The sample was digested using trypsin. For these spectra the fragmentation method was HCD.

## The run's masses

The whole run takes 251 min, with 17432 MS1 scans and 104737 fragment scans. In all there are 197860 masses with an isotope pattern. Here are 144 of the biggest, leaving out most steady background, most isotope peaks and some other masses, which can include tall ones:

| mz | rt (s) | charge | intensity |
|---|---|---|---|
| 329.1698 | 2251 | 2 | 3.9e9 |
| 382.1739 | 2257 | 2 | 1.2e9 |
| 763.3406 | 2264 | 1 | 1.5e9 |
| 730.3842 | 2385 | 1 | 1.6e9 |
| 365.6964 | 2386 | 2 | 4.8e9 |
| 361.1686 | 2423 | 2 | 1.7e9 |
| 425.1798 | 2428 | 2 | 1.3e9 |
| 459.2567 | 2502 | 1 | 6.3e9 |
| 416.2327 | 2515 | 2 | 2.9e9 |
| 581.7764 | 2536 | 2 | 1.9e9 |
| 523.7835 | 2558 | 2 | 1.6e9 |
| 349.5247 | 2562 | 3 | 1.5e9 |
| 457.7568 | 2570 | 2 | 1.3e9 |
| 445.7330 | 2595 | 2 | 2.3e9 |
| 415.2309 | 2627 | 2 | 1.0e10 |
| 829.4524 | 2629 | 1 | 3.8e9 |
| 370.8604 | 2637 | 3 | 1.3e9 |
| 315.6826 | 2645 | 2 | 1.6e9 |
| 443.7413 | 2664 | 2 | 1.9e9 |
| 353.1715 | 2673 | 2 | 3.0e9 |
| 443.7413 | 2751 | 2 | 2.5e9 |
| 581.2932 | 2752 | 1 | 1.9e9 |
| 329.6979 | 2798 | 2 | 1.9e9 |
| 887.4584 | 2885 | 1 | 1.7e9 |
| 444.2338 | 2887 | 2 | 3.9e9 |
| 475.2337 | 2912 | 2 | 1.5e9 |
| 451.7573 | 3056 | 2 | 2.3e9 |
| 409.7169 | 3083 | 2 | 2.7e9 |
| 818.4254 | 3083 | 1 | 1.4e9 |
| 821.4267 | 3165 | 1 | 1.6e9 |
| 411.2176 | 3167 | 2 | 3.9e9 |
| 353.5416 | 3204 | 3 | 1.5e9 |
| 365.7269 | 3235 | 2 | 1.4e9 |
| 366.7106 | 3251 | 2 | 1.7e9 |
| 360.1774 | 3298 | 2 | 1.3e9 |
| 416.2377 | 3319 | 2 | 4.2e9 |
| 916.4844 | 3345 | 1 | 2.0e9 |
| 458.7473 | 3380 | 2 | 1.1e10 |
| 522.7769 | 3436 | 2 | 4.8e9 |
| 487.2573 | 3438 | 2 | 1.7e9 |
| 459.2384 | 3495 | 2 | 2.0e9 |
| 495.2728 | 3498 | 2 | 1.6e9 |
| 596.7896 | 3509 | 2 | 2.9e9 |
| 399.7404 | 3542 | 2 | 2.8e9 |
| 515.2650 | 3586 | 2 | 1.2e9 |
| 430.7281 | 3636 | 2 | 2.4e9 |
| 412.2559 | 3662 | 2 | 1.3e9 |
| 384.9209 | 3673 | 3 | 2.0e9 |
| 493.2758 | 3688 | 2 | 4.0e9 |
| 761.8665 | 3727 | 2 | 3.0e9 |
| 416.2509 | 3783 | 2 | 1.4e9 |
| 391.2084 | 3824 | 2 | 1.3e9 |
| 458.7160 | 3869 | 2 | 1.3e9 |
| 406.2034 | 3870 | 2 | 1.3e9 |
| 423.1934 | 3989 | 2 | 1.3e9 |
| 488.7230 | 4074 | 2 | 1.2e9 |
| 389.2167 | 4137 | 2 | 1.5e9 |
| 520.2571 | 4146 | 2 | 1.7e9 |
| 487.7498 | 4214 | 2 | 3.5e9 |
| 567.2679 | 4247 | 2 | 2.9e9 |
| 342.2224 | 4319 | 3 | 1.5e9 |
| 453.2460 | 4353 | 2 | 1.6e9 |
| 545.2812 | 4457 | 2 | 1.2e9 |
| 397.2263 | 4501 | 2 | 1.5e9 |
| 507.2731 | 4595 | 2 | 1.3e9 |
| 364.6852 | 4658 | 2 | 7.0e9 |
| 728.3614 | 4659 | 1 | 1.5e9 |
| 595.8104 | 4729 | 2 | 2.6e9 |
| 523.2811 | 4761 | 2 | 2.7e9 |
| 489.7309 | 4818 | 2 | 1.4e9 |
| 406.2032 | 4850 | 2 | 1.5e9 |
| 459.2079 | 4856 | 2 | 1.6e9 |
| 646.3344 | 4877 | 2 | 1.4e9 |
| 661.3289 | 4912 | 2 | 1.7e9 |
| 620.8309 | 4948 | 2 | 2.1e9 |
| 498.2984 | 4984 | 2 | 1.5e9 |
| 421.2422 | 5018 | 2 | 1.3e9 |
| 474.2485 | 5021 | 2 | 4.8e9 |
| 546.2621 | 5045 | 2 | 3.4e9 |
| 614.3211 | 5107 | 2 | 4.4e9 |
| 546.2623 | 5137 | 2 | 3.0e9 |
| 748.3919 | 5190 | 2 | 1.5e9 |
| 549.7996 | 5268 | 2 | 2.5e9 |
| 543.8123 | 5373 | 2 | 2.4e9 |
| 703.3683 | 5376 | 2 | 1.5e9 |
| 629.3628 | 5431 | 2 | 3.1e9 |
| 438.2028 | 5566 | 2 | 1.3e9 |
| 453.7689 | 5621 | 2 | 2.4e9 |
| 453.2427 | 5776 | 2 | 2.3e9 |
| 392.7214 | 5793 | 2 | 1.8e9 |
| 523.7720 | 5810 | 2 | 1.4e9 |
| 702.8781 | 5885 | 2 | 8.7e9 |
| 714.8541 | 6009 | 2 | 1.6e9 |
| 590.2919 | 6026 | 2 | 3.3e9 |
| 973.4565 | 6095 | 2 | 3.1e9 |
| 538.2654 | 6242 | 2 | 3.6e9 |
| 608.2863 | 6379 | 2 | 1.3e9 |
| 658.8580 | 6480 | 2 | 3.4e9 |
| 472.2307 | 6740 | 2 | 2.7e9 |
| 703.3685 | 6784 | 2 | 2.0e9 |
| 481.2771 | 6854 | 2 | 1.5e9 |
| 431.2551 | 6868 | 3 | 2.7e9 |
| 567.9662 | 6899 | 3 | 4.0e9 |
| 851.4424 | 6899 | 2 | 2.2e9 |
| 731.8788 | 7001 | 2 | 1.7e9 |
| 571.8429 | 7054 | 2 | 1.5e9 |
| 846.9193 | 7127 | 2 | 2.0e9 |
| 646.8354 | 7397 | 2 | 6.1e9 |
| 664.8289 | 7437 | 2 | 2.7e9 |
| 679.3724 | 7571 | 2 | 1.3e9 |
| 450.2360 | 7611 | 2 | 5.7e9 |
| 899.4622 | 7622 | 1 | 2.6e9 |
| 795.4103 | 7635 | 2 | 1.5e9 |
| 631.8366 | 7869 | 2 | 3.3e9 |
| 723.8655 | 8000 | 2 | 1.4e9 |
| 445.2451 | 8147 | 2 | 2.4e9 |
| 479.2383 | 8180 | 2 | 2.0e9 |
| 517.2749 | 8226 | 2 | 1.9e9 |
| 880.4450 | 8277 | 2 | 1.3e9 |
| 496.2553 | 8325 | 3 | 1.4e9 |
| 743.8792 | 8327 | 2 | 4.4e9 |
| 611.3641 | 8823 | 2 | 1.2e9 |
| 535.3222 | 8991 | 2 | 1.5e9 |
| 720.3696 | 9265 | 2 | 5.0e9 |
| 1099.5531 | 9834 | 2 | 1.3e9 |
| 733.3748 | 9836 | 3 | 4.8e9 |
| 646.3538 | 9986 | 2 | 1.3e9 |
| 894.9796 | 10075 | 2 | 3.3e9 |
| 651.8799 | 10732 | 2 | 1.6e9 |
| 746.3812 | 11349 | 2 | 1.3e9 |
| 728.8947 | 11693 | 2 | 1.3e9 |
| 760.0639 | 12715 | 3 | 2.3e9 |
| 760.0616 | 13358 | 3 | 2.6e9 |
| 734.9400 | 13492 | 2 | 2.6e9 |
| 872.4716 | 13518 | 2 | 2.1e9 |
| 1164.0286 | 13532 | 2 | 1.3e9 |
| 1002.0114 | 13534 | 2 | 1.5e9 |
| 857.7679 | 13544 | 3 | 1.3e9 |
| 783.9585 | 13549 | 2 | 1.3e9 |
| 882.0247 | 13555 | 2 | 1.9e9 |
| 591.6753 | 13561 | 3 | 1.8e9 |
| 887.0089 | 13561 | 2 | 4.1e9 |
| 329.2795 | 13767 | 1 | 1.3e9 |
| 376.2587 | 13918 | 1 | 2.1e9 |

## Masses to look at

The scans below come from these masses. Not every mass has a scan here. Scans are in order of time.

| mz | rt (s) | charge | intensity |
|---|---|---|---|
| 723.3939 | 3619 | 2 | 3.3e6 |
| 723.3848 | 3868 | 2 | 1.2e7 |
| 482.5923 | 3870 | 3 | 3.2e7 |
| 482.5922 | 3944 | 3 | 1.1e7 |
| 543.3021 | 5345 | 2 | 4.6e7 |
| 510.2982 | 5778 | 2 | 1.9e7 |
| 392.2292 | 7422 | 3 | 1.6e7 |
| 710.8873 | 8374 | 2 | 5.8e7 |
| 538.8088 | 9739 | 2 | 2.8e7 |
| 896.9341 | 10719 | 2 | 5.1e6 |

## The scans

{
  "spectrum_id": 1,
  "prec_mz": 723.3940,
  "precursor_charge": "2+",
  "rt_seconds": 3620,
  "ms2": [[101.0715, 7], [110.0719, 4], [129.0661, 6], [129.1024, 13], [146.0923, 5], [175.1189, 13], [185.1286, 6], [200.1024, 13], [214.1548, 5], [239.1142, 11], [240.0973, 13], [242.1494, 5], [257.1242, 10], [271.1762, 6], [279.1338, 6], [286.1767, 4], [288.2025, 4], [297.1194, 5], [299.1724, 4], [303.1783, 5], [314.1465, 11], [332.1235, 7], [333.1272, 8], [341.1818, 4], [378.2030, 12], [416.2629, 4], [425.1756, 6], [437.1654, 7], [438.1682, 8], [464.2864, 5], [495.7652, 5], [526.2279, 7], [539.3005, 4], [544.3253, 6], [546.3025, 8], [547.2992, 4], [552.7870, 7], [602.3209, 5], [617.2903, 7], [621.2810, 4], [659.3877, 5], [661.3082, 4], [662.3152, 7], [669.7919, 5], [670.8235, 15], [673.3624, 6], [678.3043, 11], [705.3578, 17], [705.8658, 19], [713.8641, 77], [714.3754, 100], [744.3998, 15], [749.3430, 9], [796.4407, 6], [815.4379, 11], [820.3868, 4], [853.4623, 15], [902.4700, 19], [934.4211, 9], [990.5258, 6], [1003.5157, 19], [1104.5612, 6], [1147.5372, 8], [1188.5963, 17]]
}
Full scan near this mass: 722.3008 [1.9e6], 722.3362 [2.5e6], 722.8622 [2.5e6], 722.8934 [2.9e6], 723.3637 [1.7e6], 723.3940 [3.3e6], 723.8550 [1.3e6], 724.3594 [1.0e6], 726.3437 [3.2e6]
Ranking: {"QLVNHGHLTVNGR at M+1": "98%"}
What each peak is:
714.3754  prec-17^2+
853.4623  y8
175.1189  y1
546.3025  y5
552.7870  y10^2+
101.0715  a1
796.4407  y7
990.5258  y9
1104.5612  y10
214.1548  a2
602.3209  y11^2+
659.3877  y6
495.7652  y9^2+
242.1494  b2
110.0719  imm H
547.2992  y5 isotope

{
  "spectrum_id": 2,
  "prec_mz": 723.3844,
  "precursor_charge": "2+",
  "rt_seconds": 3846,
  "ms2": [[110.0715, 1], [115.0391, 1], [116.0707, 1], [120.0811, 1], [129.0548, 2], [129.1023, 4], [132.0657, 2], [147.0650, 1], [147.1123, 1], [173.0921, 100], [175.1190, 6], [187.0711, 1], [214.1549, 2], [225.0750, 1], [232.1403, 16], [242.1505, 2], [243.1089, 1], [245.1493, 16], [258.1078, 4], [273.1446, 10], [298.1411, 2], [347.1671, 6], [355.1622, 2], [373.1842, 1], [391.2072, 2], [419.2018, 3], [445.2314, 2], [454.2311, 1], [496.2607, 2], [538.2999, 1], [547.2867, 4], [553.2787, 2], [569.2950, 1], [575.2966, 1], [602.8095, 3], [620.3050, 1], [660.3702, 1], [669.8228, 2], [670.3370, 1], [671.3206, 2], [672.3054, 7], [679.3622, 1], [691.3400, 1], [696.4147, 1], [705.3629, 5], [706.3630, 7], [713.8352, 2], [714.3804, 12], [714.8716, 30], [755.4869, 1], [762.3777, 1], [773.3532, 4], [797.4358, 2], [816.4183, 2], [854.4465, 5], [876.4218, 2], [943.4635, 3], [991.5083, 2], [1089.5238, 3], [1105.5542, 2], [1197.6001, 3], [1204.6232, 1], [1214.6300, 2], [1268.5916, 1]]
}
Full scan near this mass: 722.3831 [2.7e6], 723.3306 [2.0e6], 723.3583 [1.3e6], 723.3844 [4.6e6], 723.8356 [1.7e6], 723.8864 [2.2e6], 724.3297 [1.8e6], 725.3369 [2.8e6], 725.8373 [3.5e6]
Ranking: {"QLVNHGHLTVN[Deamidated]GR": "99%"}
What each peak is:
714.8716  prec-17^2+
232.1403  y2
714.3804  prec-18^2+
347.1671  y3
175.1190  y1
854.4465  y8
547.2867  y5
1197.6001  b11-17
602.8095  y11^2+
991.5083  y9
553.2787  y10^2+
496.2607  y9^2+
242.1505  b2
445.2314  internal-HGHL
214.1549  a2
1214.6300  b11
797.4358  y7
1105.5542  y10
575.2966  b5-17
110.0715  imm H
1204.6232  y11
660.3702  y6

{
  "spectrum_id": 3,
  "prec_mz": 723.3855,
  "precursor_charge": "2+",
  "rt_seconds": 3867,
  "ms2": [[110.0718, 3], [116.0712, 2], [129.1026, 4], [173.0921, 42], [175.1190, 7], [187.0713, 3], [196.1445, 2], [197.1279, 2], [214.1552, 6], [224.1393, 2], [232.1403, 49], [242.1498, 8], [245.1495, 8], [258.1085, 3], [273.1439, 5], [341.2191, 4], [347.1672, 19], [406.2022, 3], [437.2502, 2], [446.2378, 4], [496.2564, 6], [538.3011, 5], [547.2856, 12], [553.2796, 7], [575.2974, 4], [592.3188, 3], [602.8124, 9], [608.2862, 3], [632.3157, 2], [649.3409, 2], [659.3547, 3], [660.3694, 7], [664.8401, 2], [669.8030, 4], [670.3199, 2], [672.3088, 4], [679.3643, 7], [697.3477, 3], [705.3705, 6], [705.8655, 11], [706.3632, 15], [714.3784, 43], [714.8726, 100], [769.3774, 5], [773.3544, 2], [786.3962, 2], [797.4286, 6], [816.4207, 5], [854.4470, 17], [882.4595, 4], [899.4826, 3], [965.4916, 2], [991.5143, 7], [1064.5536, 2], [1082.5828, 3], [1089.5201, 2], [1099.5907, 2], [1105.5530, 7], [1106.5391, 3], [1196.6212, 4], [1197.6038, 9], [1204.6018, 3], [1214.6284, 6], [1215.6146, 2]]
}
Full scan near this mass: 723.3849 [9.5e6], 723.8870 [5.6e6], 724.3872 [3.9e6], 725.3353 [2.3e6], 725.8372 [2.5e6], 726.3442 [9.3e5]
Same precursor as scan 2 and at about the same time. Shared peaks include scan 2's y6, y7, y8, y9, y9^2+, y10, y10^2+ and y11^2+.
Ranking: {"QLVNHGHLTVN[Deamidated]GR": "99%"}
What each peak is:
714.8726  prec-17^2+
232.1403  y2
714.3784  prec-18^2+
347.1672  y3
854.4470  y8
547.2856  y5
602.8124  y11^2+
1197.6038  b11-17
242.1498  b2
660.3694  y6
553.2796  y10^2+
991.5143  y9
175.1190  y1
1105.5530  y10
496.2564  y9^2+
797.4286  y7
1214.6284  b11
214.1552  a2
769.3774  b7-17
882.4595  b8-17
341.2191  b3
575.2974  b5-17
1196.6212  b11-18
446.2378  y4
1106.5391  y10 isotope
1082.5828  b10-17
110.0718  imm H
659.3547  y12^2+
899.4826  b8
592.3188  b5
632.3157  b6-17
786.3962  b7
224.1393  b2-18
1215.6146  b11 isotope
437.2502  b4-18
1099.5907  b10
649.3409  b6

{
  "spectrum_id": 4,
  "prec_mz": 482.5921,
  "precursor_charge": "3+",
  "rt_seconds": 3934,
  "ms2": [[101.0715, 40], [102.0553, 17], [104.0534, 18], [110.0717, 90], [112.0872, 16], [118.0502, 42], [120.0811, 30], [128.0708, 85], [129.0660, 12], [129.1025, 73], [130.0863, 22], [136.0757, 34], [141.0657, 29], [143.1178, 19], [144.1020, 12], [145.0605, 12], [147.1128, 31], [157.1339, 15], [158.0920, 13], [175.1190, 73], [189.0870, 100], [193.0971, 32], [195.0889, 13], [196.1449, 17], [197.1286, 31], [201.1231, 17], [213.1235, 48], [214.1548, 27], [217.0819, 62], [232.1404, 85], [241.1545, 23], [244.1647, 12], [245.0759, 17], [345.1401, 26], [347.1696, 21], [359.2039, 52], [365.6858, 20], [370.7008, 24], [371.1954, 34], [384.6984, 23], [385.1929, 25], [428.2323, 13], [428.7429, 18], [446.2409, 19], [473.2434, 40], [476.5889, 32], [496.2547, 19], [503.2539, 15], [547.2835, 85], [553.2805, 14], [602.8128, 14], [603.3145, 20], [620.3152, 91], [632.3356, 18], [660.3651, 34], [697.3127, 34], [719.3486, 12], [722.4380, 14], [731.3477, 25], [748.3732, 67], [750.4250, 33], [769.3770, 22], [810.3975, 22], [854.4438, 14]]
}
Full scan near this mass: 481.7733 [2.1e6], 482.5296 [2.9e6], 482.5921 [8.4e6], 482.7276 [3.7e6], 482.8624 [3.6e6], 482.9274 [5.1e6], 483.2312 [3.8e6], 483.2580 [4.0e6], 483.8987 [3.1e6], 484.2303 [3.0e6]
The same neutral mass as scan 2, in a different charge state. The peaks in common include that scan's y2, y3, y5, y6, y8, y9^2+, y10^2+ and y11^2+.
Ranking: {"QLVNHGHLTVN[Deamidated]GR": "99%"}
What each peak is:
110.0717  imm H
547.2835  y5
232.1404  y2
175.1190  y1
101.0715  a1
660.3651  y6
476.5889  prec-18^3+
214.1548  a2
385.1929  b7-17^2+
384.6984  b7-18^2+
769.3770  b7-17
347.1696  y3
603.3145  y11^2+ isotope
446.2409  y4
496.2547  y9^2+
112.0872  imm R-17
553.2805  y10^2+
602.8128  y11^2+
854.4438  y8
428.2323  y4-18
158.0920  y1-17

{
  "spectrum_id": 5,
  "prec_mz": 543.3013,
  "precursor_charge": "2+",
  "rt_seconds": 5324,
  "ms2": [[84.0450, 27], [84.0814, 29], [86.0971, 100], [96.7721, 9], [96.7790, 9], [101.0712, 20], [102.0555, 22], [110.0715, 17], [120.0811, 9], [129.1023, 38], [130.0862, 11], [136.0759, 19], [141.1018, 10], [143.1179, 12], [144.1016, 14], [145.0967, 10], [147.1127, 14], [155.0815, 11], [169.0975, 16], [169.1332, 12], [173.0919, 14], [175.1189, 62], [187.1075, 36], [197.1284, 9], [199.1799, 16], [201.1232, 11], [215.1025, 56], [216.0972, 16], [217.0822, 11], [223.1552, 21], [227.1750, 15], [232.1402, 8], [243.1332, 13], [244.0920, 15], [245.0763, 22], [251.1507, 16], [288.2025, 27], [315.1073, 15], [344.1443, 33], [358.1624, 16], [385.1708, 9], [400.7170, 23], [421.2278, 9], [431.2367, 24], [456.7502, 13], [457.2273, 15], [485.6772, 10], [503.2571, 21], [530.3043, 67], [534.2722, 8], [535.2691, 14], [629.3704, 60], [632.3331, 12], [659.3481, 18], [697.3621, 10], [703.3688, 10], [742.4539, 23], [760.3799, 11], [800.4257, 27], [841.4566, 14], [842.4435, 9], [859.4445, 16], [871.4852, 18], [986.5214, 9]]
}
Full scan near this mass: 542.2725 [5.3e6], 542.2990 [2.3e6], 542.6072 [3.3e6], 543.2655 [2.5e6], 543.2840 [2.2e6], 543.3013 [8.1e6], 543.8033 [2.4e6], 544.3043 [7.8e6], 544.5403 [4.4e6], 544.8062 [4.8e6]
Ranking: {"VDELVVAQGR": "99%"}
What each peak is:
86.0971  imm L/I
530.3043  y5
175.1189  y1
629.3704  y6
215.1025  b2
187.1075  a2
344.1443  b3
84.0450  imm E-18
431.2367  y4
742.4539  y7
102.0555  imm E
101.0712  imm Q
358.1624  internal-DEL
457.2273  b4
986.5214  y9
232.1402  y2

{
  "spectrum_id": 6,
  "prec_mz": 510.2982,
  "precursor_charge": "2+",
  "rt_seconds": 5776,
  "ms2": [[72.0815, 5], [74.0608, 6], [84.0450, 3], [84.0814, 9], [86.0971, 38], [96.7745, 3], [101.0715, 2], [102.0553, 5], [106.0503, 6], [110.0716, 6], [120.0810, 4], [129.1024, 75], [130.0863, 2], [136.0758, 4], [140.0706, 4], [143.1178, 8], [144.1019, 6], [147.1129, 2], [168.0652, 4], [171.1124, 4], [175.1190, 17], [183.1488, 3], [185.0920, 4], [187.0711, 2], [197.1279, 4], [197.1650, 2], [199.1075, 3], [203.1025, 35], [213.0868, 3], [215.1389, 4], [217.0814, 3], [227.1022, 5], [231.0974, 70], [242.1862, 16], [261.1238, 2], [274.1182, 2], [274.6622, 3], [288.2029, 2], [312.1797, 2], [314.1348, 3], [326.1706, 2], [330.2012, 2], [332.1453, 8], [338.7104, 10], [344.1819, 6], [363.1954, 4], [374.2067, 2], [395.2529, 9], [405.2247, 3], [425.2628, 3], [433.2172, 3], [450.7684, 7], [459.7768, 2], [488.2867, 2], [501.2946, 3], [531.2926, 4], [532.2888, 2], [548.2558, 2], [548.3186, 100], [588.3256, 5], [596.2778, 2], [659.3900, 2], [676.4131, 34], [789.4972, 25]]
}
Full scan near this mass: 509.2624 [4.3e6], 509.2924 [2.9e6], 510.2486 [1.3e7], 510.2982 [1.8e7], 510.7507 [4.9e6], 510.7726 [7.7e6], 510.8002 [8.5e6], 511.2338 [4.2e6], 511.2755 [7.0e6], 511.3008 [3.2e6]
Ranking: {"TEIKPYLR": "99%"}
What each peak is:
548.3186  y4
231.0974  b2
86.0971  imm L/I
203.1025  a2
676.4131  y5
789.4972  y6
175.1190  y1
242.1862  internal-IK
338.7104  y5^2+
84.0814  imm K-17
395.2529  y6^2+
450.7684  y7-18^2+
74.0608  a1
344.1819  b3
102.0553  imm E
531.2926  y4-17
136.0758  imm Y
84.0450  imm E-18
501.2946  prec-18^2+
213.0868  b2-18
274.6622  y4^2+
459.7768  y7^2+
532.2888  y4-17 isotope
330.2012  y5-17^2+
326.1706  b3-18
374.2067  internal-PYL
288.2029  y2
659.3900  y5-17
261.1238  internal-PY

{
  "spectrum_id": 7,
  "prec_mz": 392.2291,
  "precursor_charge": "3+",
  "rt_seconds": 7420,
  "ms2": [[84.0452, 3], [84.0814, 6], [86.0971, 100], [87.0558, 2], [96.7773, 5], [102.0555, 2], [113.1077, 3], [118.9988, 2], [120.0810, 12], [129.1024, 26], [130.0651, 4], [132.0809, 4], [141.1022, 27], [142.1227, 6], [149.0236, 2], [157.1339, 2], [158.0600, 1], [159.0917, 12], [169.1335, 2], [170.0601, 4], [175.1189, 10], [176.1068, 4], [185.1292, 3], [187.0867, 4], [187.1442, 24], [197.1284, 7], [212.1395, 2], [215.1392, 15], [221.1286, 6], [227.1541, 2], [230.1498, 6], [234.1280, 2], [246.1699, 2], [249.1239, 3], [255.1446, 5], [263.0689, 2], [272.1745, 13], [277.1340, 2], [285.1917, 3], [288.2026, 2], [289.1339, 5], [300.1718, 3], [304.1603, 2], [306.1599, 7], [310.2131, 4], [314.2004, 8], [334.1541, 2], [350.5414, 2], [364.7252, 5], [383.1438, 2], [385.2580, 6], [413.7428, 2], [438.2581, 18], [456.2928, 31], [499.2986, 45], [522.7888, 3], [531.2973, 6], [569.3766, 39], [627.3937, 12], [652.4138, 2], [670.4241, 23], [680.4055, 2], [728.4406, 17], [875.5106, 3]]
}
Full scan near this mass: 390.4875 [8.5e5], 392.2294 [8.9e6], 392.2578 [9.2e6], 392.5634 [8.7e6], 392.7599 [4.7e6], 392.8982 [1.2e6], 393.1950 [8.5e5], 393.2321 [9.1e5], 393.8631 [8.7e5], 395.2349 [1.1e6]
Ranking: {"IWFTKPNLR": "99%"}
What each peak is:
86.0971  imm L/I
499.2986  y4
438.2581  y7^2+
728.4406  y6
272.1745  a2
159.0917  imm W
627.3937  y5
120.0810  imm F
175.1189  y1
314.2004  y5^2+
306.1599  internal-WF-28
531.2973  y8^2+
84.0814  imm K-17
221.1286  internal-FT-28
230.1498  internal-TK
364.7252  y6^2+
300.1718  b2
875.5106  y7
249.1239  internal-FT
522.7888  y8-17^2+
334.1541  internal-WF
87.0558  imm N
212.1395  internal-TK-18
288.2026  y2

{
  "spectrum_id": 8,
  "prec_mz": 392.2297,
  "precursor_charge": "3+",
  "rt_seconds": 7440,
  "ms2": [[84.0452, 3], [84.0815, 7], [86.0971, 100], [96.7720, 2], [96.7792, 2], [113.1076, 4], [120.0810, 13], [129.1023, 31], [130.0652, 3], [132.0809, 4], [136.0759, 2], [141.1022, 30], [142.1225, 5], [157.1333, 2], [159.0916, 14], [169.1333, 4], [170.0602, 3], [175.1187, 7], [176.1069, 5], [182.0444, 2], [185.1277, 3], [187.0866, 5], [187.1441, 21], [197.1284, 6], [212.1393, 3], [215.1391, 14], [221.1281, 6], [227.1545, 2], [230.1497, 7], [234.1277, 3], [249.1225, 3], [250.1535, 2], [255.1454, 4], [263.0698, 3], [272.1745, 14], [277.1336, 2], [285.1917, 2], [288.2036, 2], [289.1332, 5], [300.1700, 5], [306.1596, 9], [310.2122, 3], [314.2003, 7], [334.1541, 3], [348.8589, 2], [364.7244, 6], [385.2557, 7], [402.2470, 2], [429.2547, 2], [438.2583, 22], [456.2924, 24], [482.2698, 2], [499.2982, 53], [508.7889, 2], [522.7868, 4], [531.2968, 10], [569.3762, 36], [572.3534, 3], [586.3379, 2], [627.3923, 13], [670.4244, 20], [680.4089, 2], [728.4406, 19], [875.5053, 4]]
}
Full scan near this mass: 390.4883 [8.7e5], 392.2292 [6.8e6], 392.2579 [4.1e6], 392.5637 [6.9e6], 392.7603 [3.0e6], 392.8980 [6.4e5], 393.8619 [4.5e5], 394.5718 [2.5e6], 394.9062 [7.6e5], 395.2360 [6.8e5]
The same precursor as scan 7 and at about the same time. The peaks in common include that scan's y4, y5, y5^2+, y6, y6^2+, y7, y7^2+ and y8^2+.
Ranking: {"IWFTKPNLR": "99%"}
What each peak is:
86.0971  imm L/I
499.2982  y4
438.2583  y7^2+
728.4406  y6
272.1745  a2
159.0916  imm W
627.3923  y5
120.0810  imm F
531.2968  y8^2+
306.1596  internal-WF-28
175.1187  y1
230.1497  internal-TK
314.2003  y5^2+
84.0815  imm K-17
221.1281  internal-FT-28
364.7244  y6^2+
300.1700  b2
875.5053  y7
522.7868  y8-17^2+
249.1225  internal-FT
334.1541  internal-WF
212.1393  internal-TK-18
482.2698  y4-17
288.2036  y2
250.1535  y4^2+
402.2470  y3
429.2547  y7-18^2+

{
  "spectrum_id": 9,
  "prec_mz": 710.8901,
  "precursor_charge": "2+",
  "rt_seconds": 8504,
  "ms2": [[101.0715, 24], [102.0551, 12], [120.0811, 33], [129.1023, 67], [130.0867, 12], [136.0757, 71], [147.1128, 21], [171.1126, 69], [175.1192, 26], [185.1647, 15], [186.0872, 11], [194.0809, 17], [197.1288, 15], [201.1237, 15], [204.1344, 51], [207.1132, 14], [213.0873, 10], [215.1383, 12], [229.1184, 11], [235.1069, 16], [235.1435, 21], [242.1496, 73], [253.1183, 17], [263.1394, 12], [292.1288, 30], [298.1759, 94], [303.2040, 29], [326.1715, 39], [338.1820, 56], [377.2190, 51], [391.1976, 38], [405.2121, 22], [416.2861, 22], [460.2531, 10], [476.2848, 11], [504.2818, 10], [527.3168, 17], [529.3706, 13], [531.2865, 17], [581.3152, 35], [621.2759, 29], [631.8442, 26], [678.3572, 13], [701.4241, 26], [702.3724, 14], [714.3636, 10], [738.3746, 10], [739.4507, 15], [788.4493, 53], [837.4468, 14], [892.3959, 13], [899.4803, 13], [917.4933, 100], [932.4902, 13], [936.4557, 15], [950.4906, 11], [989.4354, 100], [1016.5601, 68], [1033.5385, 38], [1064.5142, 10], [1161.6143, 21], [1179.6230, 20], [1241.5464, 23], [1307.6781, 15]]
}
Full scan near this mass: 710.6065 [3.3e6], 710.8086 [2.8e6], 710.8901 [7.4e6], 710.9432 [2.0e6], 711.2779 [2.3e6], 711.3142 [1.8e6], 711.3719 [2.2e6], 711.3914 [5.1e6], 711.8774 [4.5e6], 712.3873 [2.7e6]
Ranking: {"IGAYVESGDILVGK": "99%"}
What each peak is:
917.4933  y9
242.1496  b3
136.0757  imm Y
171.1126  b2
1016.5601  y10
129.1023  y1-18
788.4493  y8
377.2190  a4
204.1344  y2
391.1976  internal-GAYV
581.3152  y11-18^2+
292.1288  internal-GAY
303.2040  y3
701.4241  y7
416.2861  y4
405.2121  b4
235.1435  internal-YV-28
1161.6143  y11-18
147.1128  y1
1179.6230  y11
235.1069  internal-AY
201.1237  internal-VE-28
1307.6781  y13
207.1132  internal-AY-28
702.3724  prec-17^2+
892.3959  b9
899.4803  y9-18
529.3706  y5
102.0551  imm E
263.1394  internal-YV
130.0867  y1-17
229.1184  internal-VE
476.2848  a5
504.2818  b5

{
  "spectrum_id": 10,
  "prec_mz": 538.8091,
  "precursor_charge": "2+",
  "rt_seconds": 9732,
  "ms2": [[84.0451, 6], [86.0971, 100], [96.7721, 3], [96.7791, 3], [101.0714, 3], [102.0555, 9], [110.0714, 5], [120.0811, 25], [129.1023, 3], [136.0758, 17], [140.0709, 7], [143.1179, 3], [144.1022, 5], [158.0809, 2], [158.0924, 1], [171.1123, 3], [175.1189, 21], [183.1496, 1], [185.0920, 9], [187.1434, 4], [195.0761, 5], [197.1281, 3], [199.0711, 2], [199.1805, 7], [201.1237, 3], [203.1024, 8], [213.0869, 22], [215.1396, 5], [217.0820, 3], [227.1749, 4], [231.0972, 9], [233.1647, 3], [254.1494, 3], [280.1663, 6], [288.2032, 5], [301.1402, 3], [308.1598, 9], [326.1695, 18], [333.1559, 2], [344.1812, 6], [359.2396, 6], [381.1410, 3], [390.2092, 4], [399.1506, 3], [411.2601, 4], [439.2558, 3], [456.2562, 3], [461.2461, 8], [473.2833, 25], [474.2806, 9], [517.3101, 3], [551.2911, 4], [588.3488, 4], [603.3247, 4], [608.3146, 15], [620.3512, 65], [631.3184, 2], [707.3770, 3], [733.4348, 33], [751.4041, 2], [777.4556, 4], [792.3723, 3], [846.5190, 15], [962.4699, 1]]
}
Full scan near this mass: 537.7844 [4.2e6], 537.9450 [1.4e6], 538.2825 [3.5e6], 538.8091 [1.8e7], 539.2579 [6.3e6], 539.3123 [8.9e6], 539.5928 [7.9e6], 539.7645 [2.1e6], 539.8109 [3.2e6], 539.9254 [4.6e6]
Ranking: {"ETLLFNALR": "99%"}
What each peak is:
86.0971  imm L/I
620.3512  y5
733.4348  y6
473.2833  y4
120.0811  imm F
213.0869  b2-18
175.1189  y1
326.1695  b3-18
846.5190  y7
231.0972  b2
474.2806  y4 isotope
102.0555  a1
203.1024  a2
199.1805  internal-LL-28
344.1812  b3
359.2396  y3
84.0451  imm E-18
288.2032  y2
215.1396  internal-TL
227.1749  internal-LL
187.1434  internal-TL-28
603.3247  y5-17
439.2558  b4-18
456.2562  y4-17
197.1281  internal-TL-18
333.1559  internal-FNA
158.0924  y1-17

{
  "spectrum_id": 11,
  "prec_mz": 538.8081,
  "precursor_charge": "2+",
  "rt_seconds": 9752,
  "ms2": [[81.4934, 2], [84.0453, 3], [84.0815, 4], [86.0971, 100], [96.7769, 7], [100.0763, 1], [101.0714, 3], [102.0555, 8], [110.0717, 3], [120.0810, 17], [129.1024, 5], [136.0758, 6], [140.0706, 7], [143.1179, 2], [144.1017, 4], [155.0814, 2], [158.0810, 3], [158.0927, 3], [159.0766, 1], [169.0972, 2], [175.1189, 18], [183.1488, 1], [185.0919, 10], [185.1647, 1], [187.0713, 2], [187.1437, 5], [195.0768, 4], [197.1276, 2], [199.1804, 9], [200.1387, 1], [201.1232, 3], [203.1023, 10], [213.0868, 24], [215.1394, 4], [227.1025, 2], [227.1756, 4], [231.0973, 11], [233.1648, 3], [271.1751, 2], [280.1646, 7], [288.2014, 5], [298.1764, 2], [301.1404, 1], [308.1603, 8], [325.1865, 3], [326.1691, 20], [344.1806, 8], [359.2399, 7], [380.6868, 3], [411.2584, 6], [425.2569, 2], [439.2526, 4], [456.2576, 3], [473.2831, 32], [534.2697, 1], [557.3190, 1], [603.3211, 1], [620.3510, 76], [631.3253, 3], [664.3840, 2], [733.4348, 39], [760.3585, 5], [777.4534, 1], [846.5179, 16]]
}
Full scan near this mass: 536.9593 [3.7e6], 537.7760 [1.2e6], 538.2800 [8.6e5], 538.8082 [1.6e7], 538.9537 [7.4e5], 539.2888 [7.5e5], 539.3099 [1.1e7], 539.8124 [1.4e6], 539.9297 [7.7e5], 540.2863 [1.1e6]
Same precursor as scan 10 and at about the same time. The peaks in common include that scan's b3, y1, y2, y3, y4, y5, y6 and y7.
Ranking: {"ETLLFNALR": "99%"}
What each peak is:
86.0971  imm L/I
620.3510  y5
733.4348  y6
473.2831  y4
213.0868  b2-18
326.1691  b3-18
175.1189  y1
120.0810  imm F
846.5179  y7
231.0973  b2
203.1023  a2
199.1804  internal-LL-28
102.0555  a1
344.1806  b3
359.2399  y3
288.2014  y2
187.1437  internal-TL-28
439.2526  b4-18
227.1756  internal-LL
215.1394  internal-TL
456.2576  y4-17
84.0453  imm E-18
158.0927  y1-17
271.1751  y2-17
197.1276  internal-TL-18
603.3211  y5-17

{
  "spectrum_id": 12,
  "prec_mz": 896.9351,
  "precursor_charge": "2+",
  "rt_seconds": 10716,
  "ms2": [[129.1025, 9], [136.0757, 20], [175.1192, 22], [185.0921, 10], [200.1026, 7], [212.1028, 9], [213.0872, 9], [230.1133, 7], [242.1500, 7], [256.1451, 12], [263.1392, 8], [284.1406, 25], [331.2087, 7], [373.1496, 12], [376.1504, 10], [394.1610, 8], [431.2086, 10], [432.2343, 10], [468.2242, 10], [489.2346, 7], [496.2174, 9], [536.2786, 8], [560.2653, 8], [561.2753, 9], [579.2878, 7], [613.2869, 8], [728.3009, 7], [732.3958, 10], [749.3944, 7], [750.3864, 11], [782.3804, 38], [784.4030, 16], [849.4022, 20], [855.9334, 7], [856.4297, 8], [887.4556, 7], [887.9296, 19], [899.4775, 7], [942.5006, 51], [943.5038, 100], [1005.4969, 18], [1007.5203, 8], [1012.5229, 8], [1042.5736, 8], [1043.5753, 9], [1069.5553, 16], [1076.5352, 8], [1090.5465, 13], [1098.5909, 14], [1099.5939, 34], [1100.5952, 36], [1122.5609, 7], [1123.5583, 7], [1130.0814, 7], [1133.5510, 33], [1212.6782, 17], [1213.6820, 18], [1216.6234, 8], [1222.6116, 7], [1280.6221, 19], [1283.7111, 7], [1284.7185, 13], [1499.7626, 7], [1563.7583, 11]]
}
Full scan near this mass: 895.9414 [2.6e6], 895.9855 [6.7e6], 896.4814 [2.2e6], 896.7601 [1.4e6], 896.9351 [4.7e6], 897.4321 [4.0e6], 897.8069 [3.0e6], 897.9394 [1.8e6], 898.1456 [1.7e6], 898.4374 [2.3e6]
Ranking: {"QTPWFGAGVGM[Oxidation]NVAWR": "99%"}
What each peak is:
782.3804  y14^2+
1133.5510  y11
175.1192  y1
849.4022  y7
1280.6221  y12
887.9296  prec-18^2+
1005.4969  y9
1069.5553  y11-64
750.3864  y14-64^2+
1563.7583  y14
432.2343  y3
431.2086  internal-PWF
212.1028  b2-18
213.0872  b2-17
496.2174  b4-17
1076.5352  y10
1216.6234  y12-64
1012.5229  y10-64
1499.7626  y14-64
230.1133  b2

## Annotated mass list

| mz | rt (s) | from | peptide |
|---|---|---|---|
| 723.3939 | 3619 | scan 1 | QLVNHGHLTVNGR at M+1 |
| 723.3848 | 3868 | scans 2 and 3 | QLVNHGHLTVN[Deamidated]GR |
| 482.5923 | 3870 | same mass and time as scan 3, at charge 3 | QLVNHGHLTVN[Deamidated]GR |
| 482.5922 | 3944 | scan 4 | QLVNHGHLTVN[Deamidated]GR |
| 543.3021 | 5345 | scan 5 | VDELVVAQGR |
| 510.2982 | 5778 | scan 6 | TEIKPYLR |
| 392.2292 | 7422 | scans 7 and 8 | IWFTKPNLR |
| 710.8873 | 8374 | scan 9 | IGAYVESGDILVGK |
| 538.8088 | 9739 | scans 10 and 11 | ETLLFNALR |
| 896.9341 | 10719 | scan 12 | QTPWFGAGVGM[Oxidation]NVAWR |